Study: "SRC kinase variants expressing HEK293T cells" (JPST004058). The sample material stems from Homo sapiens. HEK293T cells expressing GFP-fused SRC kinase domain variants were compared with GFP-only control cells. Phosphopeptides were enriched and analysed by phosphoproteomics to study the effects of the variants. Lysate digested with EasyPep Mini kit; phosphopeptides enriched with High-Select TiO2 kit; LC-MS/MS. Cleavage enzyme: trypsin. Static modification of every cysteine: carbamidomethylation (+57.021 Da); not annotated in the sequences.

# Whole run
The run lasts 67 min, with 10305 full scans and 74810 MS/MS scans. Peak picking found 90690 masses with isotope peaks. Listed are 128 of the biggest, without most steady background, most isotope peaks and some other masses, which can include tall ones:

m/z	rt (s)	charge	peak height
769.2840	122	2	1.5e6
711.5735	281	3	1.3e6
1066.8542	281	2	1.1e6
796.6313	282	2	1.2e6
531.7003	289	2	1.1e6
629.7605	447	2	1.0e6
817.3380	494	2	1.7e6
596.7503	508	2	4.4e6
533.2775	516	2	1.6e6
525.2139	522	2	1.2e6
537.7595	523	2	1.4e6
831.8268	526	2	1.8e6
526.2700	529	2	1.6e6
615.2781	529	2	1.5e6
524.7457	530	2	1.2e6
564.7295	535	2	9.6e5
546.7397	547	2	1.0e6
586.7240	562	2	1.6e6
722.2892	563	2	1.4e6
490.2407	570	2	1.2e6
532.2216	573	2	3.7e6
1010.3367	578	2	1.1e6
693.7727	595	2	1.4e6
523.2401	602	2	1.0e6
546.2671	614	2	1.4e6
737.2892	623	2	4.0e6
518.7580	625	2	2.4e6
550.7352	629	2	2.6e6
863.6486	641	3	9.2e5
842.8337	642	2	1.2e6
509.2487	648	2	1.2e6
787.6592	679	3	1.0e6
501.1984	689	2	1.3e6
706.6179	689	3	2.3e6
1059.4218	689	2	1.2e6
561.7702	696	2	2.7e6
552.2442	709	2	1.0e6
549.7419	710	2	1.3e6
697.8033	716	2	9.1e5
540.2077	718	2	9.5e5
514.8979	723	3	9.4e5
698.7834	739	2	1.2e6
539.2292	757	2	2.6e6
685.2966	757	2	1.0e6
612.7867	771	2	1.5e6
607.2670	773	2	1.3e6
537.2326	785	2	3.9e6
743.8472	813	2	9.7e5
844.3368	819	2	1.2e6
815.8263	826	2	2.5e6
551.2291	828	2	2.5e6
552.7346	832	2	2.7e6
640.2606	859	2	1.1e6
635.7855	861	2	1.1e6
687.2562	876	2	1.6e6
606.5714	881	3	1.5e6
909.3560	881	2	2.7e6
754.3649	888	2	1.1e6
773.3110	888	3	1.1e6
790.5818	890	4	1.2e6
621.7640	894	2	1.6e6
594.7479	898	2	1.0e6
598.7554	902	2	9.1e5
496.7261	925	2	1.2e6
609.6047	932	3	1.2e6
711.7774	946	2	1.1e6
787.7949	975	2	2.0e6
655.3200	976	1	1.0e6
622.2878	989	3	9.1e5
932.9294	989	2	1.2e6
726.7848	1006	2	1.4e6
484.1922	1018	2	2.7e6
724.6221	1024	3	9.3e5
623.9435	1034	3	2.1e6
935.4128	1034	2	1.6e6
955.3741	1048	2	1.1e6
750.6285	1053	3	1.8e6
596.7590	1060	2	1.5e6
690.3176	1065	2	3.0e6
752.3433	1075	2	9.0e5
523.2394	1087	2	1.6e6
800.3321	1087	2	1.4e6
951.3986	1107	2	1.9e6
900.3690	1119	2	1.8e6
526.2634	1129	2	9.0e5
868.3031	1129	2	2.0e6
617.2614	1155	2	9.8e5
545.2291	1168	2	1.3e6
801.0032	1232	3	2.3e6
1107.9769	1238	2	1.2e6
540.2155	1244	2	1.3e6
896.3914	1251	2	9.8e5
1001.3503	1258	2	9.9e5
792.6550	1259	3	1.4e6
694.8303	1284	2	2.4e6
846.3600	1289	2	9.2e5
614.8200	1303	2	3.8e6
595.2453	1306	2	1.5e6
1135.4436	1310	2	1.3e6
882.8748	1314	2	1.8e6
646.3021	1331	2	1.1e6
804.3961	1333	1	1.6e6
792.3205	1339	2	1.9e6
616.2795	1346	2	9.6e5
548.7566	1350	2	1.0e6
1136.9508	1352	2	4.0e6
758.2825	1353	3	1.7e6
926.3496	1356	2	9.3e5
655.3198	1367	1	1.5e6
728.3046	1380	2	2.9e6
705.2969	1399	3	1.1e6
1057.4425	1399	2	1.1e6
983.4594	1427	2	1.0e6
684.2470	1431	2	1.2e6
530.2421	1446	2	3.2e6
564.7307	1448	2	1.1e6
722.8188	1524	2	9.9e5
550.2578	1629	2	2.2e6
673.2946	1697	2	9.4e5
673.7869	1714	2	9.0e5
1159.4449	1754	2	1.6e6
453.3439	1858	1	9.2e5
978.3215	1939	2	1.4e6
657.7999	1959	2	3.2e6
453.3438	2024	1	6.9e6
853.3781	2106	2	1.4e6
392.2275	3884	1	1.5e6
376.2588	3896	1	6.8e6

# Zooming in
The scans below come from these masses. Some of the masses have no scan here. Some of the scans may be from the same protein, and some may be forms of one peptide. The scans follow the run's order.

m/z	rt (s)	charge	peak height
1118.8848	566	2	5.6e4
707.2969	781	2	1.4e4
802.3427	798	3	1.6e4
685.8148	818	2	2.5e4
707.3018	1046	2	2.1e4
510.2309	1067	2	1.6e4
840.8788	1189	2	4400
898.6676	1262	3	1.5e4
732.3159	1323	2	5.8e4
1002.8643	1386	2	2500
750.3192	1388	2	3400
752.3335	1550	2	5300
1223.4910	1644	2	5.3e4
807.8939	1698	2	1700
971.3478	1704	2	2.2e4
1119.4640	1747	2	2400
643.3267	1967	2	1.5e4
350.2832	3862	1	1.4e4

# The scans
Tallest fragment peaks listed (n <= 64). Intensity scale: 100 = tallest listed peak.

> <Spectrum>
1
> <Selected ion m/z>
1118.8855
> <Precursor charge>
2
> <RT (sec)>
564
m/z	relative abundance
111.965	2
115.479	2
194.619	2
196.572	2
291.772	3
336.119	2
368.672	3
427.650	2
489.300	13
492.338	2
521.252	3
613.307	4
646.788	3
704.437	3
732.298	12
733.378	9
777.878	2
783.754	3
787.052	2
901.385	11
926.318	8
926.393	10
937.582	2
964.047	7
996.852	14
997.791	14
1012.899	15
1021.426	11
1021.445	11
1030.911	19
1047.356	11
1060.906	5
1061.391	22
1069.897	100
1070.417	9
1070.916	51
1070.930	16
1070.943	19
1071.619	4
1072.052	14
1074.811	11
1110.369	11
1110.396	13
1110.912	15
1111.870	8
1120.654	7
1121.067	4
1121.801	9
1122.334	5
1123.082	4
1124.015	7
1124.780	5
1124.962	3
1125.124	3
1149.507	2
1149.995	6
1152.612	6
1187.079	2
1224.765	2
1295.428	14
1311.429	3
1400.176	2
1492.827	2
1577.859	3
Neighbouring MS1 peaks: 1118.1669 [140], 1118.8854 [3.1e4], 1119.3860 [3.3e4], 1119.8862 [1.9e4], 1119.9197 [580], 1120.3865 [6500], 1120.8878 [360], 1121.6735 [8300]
Ions assigned:
1069.897  p-H3PO4(2+)
996.852  b(17)-H3PO4(2+)
489.300  y(4)
1110.369  p-NH3(2+)
733.378  y(6)
926.318  b(8)
1311.429  y(10)
Putative IDs:
  S[Phospho]GKNSQEDS[Phospho]EDS[Phospho]EDKDVK - unlikely
From: Nuclear ubiquitous casein and cyclin-dependent kinase substrate 1 (NUCKS1, Q9H1E3), if the peptide is right

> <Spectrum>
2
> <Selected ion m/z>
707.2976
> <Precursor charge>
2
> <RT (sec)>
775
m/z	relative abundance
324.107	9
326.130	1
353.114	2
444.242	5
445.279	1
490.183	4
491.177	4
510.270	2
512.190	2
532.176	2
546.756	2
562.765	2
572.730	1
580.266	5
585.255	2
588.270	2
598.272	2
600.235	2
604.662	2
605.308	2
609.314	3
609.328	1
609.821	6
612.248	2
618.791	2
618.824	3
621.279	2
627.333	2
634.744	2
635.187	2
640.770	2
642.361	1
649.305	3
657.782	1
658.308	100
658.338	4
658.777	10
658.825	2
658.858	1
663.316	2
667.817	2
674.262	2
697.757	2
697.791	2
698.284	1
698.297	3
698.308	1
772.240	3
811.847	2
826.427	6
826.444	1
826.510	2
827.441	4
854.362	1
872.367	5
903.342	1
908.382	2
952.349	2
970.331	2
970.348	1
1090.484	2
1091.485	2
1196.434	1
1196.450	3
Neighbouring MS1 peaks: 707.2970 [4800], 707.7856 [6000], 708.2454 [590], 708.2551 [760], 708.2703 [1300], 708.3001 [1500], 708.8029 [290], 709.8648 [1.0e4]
Ions assigned:
658.308  p-H3PO4(2+)
324.107  b(2)
826.427  y(8)
444.242  y(4)
580.266  y(11)-H3PO4(2+)
872.367  b(8)-H3PO4
490.183  b(4)-H3PO4
772.240  b(6)
1091.485  y(10) 13C
585.255  b(11)-H3PO4(2+)
674.262  b(6)-H3PO4
1090.484  y(10)
952.349  b(8)-H2O
698.284  p-H2O(2+)
970.348  b(8)
1196.434  b(10)
Putative IDs:
  RS[Phospho]PS[Phospho]PSPTPEAK - confident
From: SWI/SNF complex subunit SMARCC2 (SMARCC2, Q8TAQ2)

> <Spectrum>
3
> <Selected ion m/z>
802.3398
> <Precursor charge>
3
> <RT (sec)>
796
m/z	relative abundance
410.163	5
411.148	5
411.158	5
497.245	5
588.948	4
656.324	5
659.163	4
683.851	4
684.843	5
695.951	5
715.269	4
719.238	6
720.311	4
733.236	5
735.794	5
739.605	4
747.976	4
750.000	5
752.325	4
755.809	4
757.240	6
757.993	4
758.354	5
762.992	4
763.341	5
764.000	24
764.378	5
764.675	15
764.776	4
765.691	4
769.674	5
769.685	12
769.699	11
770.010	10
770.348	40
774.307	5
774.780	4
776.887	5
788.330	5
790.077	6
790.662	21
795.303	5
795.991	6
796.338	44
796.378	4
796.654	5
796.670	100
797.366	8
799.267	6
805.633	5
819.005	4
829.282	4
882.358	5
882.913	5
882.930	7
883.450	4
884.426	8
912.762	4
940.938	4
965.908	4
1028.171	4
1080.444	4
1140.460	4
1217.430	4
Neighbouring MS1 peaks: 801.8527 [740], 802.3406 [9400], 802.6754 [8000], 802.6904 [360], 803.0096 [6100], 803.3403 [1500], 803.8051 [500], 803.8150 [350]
Ions assigned:
796.670  p-NH3(3+)
796.338  p-H2O(3+)
770.010  p-H3PO4(3+) 13C
763.341  y(7)-H2O
769.674  p-H3PO4(3+)
776.887  y(14)(2+)
882.913  y(16)(2+)
683.851  y(12)(2+)
755.809  b(13)(2+)
Putative IDs:
  QTES[Phospho]DPDADRTTLNHADHSSK - possible
  QT[Phospho]ESDPDADRTTLNHADHSSK - unlikely
The doubt is over which residue is modified.
From: EH domain-binding protein 1 (EHBP1, Q8NDI1), if the peptide is right

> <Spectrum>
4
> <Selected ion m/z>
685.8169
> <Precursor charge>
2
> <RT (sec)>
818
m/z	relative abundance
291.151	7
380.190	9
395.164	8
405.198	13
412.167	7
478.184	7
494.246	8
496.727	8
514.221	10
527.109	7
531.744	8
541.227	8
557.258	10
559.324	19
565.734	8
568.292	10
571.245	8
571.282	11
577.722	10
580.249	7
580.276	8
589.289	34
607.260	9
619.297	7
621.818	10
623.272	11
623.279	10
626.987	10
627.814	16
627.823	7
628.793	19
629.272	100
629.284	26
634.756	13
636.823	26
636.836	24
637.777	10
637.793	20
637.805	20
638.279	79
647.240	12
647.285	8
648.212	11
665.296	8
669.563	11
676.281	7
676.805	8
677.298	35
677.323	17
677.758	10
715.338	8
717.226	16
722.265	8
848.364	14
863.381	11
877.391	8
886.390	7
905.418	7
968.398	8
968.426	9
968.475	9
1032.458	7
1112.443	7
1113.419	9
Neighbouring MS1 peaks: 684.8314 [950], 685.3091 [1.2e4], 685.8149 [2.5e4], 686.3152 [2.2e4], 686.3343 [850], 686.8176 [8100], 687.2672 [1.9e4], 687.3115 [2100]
Ions assigned:
677.298  p-NH3(2+)
677.323  y(6)
405.198  b(3)-H2O
676.805  p-H2O(2+)
494.246  b(4)
395.164  y(7)-NH3(2+)
877.391  y(8)
Putative IDs:
  YMKAAEMGMPNK - possible
From: Centriolar coiled-coil protein of 110 kDa (CCP110, O43303), if the peptide is right

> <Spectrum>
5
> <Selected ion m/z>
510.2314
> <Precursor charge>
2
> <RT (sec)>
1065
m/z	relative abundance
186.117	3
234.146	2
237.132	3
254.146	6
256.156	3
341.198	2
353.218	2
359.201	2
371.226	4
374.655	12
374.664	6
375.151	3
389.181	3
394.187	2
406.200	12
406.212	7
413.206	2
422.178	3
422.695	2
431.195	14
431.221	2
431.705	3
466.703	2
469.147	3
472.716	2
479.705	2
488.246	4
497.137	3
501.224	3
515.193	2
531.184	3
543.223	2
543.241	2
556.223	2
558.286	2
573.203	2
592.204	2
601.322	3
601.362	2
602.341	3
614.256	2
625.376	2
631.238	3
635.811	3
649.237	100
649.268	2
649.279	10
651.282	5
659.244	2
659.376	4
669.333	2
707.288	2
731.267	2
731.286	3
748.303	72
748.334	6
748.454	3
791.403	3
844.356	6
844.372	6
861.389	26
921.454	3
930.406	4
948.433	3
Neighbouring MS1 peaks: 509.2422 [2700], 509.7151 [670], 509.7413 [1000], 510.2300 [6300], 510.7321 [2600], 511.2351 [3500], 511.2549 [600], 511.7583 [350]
Ions assigned:
649.237  y(5)
748.303  y(6)
861.389  y(7)
431.195  y(7)(2+)
406.200  y(4)
374.655  y(6)(2+)
844.356  y(7)-NH3
254.146  b(3)-H2O
930.406  y(8)-H2O
371.226  b(4)
501.224  p-H2O(2+)
389.181  y(4)-NH3
948.433  y(8)
353.218  b(4)-H2O
543.223  SLVY[Phospho] internal
614.256  b(5)
731.267  y(6)-NH3
Putative IDs:
  ASLVY[Phospho]GSSR - confident
From: Proline-rich protein 12 (PRR12, Q9ULL5)

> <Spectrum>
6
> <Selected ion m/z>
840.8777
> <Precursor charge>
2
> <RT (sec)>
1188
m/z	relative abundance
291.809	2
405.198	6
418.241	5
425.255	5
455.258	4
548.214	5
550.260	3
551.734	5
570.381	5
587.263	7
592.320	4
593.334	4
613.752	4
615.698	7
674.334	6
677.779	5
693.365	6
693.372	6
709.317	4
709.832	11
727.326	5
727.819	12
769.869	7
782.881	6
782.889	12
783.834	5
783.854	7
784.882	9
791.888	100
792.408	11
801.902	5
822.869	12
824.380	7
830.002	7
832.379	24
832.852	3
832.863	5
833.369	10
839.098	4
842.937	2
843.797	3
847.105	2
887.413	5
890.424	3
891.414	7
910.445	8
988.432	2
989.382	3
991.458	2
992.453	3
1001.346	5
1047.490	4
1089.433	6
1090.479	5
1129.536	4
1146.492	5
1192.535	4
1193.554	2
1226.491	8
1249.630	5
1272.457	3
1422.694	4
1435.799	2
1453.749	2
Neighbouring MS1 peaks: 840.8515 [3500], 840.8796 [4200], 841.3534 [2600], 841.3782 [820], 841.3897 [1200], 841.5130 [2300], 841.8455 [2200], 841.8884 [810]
Ions assigned:
791.888  p-H3PO4(2+)
1226.491  y(10)
783.854  y(13)(2+)
674.334  y(6)-H3PO4
405.198  y(3)
693.365  b(6)
1089.433  y(9)
677.779  y(11)(2+)
613.752  y(10)(2+)
455.258  b(4)
592.320  b(5)
991.458  y(9)-H3PO4
Putative IDs:
  NIVQHTTDS[Phospho]SLEEK - possible
  NIVQHTTDSS[Phospho]LEEK - unlikely
  NIVQHTT[Phospho]DSSLEEK - unlikely
The doubt is over which residue is modified.
From: ESF1 homolog (ESF1, Q9H501)

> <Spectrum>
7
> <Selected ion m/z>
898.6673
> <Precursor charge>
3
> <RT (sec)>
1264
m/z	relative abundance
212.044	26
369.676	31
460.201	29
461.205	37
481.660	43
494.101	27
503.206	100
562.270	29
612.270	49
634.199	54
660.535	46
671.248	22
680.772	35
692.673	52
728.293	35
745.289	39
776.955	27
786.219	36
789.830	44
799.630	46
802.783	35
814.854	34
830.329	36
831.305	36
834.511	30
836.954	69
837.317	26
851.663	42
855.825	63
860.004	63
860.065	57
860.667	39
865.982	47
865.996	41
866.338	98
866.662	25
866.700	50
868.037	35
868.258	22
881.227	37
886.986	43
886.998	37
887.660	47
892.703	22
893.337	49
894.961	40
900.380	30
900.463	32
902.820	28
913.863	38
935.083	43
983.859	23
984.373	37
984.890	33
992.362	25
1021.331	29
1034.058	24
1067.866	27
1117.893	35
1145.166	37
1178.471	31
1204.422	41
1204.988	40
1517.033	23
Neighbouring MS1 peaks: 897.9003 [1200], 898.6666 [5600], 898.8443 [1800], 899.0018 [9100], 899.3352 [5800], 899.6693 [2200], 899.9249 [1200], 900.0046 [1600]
Ions assigned:
866.338  p-H3PO4(3+) 13C
865.996  p-H3PO4(3+)
1117.893  y(19)(2+)
1178.471  y(10)
369.676  y(6)-H3PO4(2+)
460.201  b(5)
983.859  y(17)(2+)
Putative IDs:
  VSTGDTS[Phospho]PCGTEEDSSPAS[Phospho]PMHER - unlikely
  VSTGDTS[Phospho]PCGTEEDSS[Phospho]PASPMHER - unlikely
  VSTGDTS[Phospho]PCGTEEDS[Phospho]SPASPMHER - unlikely
The doubt is over which residue is modified.
From: Uncharacterized protein KIAA0930 (KIAA0930, Q6ICG6), if the peptide is right

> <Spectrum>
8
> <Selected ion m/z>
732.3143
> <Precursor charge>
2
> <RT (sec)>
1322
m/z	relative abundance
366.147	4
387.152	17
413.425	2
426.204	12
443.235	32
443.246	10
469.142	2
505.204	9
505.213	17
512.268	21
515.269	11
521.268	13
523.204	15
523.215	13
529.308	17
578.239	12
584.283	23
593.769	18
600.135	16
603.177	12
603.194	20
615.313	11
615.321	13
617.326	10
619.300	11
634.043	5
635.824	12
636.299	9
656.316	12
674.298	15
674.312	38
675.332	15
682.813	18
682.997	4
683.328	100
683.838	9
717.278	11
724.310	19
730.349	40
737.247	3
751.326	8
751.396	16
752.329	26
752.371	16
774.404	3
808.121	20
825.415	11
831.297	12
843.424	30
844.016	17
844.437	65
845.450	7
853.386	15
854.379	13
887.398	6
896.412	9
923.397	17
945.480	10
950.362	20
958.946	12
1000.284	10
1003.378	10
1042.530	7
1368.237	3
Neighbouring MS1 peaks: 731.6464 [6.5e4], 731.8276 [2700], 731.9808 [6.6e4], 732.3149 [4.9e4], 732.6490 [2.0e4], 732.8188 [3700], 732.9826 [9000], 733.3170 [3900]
Ions assigned:
683.328  p-H3PO4(2+)
730.349  y(7)
443.235  y(4)
843.424  y(8)
584.283  y(12)-H3PO4(2+)
512.268  y(10)-H2O(2+)
950.362  b(9)
923.397  b(10)-H3PO4
615.321  y(6)
523.215  b(6)-H3PO4
521.268  y(10)(2+)
831.297  b(8)-H2O
426.204  y(4)-NH3
603.177  b(6)-H2O
825.415  y(8)-H2O
1003.378  b(10)-H2O
636.299  b(7)-H3PO4
751.326  b(8)-H3PO4
Putative IDs:
  [Gln->pyro-Glu]-QSGS[Phospho]PTLDTAPNGR - probable
  [Gln->pyro-Glu]-QS[Phospho]GSPTLDTAPNGR - unlikely
The doubt is over which residue is modified.
From: Sodium-dependent neutral amino acid transporter B(0)AT2 (SLC6A15, Q9H2J7)

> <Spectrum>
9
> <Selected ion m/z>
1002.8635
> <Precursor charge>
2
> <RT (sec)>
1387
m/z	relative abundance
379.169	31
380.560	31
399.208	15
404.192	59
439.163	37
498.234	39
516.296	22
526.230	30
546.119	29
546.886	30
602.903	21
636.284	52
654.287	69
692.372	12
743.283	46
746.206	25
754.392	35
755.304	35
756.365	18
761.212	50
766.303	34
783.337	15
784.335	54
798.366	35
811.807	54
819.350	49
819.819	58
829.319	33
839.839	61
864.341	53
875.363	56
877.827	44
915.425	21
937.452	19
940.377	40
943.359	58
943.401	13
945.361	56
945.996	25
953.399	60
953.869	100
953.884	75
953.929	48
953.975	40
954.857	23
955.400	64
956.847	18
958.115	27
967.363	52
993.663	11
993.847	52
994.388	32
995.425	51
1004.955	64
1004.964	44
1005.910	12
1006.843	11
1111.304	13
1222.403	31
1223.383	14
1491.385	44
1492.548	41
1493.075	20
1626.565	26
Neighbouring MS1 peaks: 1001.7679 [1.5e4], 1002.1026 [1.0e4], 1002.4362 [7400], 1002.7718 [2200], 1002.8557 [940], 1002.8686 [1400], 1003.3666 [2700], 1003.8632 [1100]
Ions assigned:
953.869  p-H3PO4(2+)
654.287  b(5)
993.847  p-H2O(2+)
636.284  b(5)-H2O
967.363  b(8)-H3PO4
877.827  y(14)(2+)
940.377  y(8)
766.303  b(6)-NH3
1222.403  y(10)
379.169  b(3)
526.230  b(4)
1626.565  y(13)
783.337  b(6)
Putative IDs:
  YSQFQES[Phospho]DDADEDYGR - likely
From: Nuclear ubiquitous casein and cyclin-dependent kinase substrate 1 (NUCKS1, Q9H1E3), if the peptide is right

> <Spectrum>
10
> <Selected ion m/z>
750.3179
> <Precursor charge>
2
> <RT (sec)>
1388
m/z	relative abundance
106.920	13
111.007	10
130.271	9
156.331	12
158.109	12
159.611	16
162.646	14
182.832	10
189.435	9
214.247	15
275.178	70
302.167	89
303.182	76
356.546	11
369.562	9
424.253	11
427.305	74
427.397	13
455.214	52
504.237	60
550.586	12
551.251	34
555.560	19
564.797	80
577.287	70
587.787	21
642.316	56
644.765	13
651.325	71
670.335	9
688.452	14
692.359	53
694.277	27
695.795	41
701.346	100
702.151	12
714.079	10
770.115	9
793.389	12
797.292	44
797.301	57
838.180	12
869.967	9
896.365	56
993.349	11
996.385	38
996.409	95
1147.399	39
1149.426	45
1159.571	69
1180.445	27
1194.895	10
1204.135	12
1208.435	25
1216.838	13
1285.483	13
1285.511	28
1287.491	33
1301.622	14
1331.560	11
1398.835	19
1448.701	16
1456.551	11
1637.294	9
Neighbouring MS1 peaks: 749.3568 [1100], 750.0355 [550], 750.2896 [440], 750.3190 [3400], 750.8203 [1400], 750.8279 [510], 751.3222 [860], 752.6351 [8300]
Ions assigned:
996.409  y(8)
302.167  b(3)
504.237  b(5)
1285.511  y(11)
1180.445  y(10)-H2O
Putative IDs:
  LTSDSTVY[Phospho]DYAGK - unlikely
  LTSDSTVYDY[Phospho]AGK - unlikely
The doubt is over which residue is modified.
From: Cytochrome c oxidase subunit 7A2-like, mitochondrial (COX7A2L, O14548), if the peptide is right

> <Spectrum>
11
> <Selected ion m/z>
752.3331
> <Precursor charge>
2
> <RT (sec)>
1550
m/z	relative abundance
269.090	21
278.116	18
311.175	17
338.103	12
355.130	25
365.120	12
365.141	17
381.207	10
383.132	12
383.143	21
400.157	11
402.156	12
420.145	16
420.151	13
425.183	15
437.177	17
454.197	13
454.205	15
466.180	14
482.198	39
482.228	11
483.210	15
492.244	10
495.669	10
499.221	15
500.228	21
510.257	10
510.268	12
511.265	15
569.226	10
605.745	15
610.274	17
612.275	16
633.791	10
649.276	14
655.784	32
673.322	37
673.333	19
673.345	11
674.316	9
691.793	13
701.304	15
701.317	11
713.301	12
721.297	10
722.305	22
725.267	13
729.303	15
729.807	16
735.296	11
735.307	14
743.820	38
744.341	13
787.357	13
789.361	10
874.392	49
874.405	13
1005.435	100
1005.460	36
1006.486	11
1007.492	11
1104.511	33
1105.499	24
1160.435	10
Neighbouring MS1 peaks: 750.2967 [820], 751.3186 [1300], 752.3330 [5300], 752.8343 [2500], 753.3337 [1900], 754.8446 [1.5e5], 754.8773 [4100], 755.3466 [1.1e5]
Ions assigned:
1005.435  y(8)
874.392  y(7)
482.198  b(5)-NH3
743.820  p-NH3(2+)
673.322  y(5)
1104.511  y(9)
269.090  b(3)-NH3
499.221  b(5)
787.357  y(6)
383.132  b(4)-NH3
400.157  b(4)
381.207  y(3)
492.244  y(4)-H2O
510.257  y(4)
Putative IDs:
  GNNNVMSNYEAYK - confident
From: ATP-dependent RNA helicase DDX42 (DDX42, Q86XP3)

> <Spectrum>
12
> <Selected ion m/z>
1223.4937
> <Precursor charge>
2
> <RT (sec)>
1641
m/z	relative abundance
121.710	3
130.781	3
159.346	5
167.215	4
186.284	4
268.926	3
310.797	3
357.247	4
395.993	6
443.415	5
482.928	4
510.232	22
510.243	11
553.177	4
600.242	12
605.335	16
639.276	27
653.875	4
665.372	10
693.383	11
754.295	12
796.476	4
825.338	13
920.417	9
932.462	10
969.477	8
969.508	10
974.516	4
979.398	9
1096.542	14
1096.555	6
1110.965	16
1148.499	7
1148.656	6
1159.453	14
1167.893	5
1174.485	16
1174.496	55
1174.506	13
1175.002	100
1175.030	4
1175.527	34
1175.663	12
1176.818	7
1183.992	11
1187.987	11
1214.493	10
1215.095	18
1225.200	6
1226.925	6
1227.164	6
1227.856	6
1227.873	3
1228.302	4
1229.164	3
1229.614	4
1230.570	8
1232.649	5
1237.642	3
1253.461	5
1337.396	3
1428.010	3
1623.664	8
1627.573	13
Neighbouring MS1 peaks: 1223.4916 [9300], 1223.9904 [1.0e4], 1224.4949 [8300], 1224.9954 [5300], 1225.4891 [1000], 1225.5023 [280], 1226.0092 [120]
Ions assigned:
639.276  y(5)
510.232  y(4)
605.335  b(5)
1159.453  y(19)(2+)
825.338  y(7)
1174.506  p-H3PO4(2+)
754.295  y(6)
1214.493  p-H2O(2+)
1253.461  y(11)-H3PO4
Putative IDs:
  KVVDYSQFQES[Phospho]DDADEDYGR - likely
  KVVDYS[Phospho]QFQESDDADEDYGR - unlikely
The doubt is over which residue is modified.
From: Nuclear ubiquitous casein and cyclin-dependent kinase substrate 1 (NUCKS1, Q9H1E3)

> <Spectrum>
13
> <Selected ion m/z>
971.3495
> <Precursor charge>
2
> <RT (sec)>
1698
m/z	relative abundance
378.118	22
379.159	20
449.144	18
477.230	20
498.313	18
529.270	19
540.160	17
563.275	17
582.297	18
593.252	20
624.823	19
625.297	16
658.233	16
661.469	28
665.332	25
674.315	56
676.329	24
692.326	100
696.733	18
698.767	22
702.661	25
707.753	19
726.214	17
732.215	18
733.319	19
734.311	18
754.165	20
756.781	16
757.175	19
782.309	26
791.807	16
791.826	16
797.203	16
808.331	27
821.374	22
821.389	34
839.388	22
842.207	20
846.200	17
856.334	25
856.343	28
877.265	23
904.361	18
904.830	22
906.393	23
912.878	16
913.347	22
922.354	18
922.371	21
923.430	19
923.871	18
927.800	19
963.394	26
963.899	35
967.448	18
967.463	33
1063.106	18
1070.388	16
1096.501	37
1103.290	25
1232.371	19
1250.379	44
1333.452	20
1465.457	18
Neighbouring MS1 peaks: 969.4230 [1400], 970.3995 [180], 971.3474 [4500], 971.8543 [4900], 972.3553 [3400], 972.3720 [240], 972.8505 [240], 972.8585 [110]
Ions assigned:
692.326  b(6)
674.315  b(6)-H2O
1250.379  y(10)
1096.501  b(9)
821.389  b(7)-H2O
1103.290  y(9)
877.265  y(8)-H3PO4
378.118  y(3)
839.388  b(7)
477.230  b(4)
379.159  YSQ internal
1232.371  y(10)-H2O
1465.457  y(12)
922.354  p-H3PO4(2+)
967.448  b(8)
449.144  y(4)
846.200  y(7)
Putative IDs:
  VVDYSQFQES[Phospho]DDADED - likely
From: Nuclear ubiquitous casein and cyclin-dependent kinase substrate 1 (NUCKS1, Q9H1E3), if the peptide is right

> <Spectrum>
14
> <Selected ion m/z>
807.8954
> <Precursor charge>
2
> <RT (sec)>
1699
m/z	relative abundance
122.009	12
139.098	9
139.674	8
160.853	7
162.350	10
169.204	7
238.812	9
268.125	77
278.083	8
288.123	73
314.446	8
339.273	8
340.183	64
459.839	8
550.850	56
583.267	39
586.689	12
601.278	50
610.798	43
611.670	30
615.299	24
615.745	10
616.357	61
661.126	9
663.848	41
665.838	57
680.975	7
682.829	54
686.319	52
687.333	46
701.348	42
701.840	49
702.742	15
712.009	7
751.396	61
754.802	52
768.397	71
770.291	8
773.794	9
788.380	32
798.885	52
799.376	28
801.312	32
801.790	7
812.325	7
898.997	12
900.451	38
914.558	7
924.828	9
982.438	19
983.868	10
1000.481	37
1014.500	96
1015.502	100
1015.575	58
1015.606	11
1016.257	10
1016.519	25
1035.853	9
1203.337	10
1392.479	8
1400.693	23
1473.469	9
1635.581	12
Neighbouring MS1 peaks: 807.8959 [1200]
Ions assigned:
1015.502  y(8) 13C
1014.500  y(8)
268.125  b(3)-H2O
686.319  y(5)
798.885  p-H2O(2+)
601.278  b(6)
583.267  b(6)-H2O
900.451  y(7)
1000.481  b(10)
799.376  p-NH3(2+)
615.299  y(4)
1400.693  y(12)
Putative IDs:
  DVASEVNLTAY[Phospho]KPK - probable
From: ESF1 homolog (ESF1, Q9H501)

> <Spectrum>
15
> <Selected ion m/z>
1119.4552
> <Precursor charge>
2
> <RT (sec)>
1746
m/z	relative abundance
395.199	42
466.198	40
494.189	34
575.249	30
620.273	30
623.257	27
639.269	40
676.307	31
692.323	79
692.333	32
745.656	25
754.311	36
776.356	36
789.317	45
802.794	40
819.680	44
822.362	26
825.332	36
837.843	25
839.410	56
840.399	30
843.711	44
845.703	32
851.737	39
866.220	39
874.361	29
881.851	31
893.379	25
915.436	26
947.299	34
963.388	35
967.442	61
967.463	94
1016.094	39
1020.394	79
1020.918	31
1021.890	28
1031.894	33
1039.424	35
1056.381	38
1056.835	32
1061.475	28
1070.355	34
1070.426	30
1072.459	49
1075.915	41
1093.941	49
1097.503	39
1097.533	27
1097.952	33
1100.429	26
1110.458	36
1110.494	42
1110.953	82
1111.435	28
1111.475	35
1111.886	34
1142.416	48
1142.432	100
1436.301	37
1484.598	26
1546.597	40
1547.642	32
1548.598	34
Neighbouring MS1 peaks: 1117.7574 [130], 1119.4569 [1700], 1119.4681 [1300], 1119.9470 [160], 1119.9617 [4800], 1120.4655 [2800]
Ions assigned:
1110.953  p-NH3(2+)
692.323  b(6)
1020.394  y(17)(2+)
967.442  b(8)
839.410  b(7)
1142.416  y(10)
395.199  y(3)
639.269  y(5)
1546.597  y(13)
1110.458  p-H2O(2+)
754.311  y(6)
825.332  y(7)
494.189  DYSQ internal
1484.598  b(13)
822.362  b(7)-NH3
837.843  y(14)(2+)
Putative IDs:
  VVDYSQFQESDDADEDYGR - confident
From: Nuclear ubiquitous casein and cyclin-dependent kinase substrate 1 (NUCKS1, Q9H1E3)

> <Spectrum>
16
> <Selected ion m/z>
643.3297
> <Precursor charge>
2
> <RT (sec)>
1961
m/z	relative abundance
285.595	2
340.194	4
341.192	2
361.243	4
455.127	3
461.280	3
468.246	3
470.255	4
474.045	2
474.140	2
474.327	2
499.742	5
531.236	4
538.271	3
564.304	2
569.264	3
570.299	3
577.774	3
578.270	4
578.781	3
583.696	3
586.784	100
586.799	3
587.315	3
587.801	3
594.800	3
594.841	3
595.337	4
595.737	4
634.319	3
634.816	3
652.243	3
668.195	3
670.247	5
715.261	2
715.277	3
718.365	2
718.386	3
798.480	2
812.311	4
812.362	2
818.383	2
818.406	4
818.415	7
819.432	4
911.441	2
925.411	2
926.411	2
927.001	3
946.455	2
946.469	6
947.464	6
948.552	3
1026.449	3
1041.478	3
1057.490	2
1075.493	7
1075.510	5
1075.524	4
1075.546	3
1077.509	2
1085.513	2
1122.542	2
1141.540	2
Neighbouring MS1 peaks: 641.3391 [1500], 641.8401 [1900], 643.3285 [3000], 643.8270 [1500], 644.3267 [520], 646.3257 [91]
Ions assigned:
586.784  y(9)(2+)
946.469  y(7)
1075.510  y(8)
818.406  y(6)
812.311  b(6)
361.243  y(3)
578.270  y(9)-NH3(2+)
468.246  b(4)
634.816  p-NH3(2+)
634.319  p-H2O(2+)
1026.449  b(8)
577.774  y(9)-H2O(2+)
1057.490  y(8)-H2O
474.327  y(4)
925.411  b(7)
Putative IDs:
  IPEQTY[Phospho]ITLK - confident
From: Centrosomal protein of 170 kDa (CEP170, Q5SW79)

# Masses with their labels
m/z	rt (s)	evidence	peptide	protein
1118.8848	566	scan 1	S[Phospho]GKNSQEDS[Phospho]EDS[Phospho]EDKDVK (only a guess)	NUCKS1, if the peptide is right
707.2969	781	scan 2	RS[Phospho]PS[Phospho]PSPTPEAK	SMARCC2
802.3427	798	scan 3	QTES[Phospho]DPDADRTTLNHADHSSK (only a guess)	EHBP1, if the peptide is right
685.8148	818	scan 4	YMKAAEMGMPNK (only a guess)	CCP110, if the peptide is right
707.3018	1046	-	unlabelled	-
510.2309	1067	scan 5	ASLVY[Phospho]GSSR	PRR12
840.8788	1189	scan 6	NIVQHTTDS[Phospho]SLEEK (site uncertain)	ESF1
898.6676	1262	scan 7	VSTGDTS[Phospho]PCGTEEDSSPAS[Phospho]PMHER (only a guess)	KIAA0930, if the peptide is right
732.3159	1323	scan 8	[Gln->pyro-Glu]-QSGS[Phospho]PTLDTAPNGR (site uncertain)	SLC6A15
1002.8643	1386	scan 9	YSQFQES[Phospho]DDADEDYGR (uncertain)	NUCKS1, if the peptide is right
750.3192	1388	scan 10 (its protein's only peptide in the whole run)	LTSDSTVY[Phospho]DYAGK (only a guess)	COX7A2L, if the peptide is right (rests on one peptide)
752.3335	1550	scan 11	GNNNVMSNYEAYK	DDX42
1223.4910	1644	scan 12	KVVDYSQFQES[Phospho]DDADEDYGR (site uncertain)	NUCKS1
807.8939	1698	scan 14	DVASEVNLTAY[Phospho]KPK	ESF1
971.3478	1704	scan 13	VVDYSQFQES[Phospho]DDADED (uncertain)	NUCKS1, if the peptide is right
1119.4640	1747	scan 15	VVDYSQFQESDDADEDYGR	NUCKS1
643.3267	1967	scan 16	IPEQTY[Phospho]ITLK	CEP170
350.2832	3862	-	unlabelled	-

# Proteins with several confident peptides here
- Scans 6 and 14: 2 peptides of ESF1 homolog (ESF1, Q9H501). These scans cover residues 171-184 and 482-495 of its 851 residues.
- Scans 12 and 15: 2 peptides of Nuclear ubiquitous casein and cyclin-dependent kinase substrate 1 (NUCKS1, Q9H1E3). These scans cover residues 9-28 of its 243 residues. Scans 1, 9 and 13 may belong here too.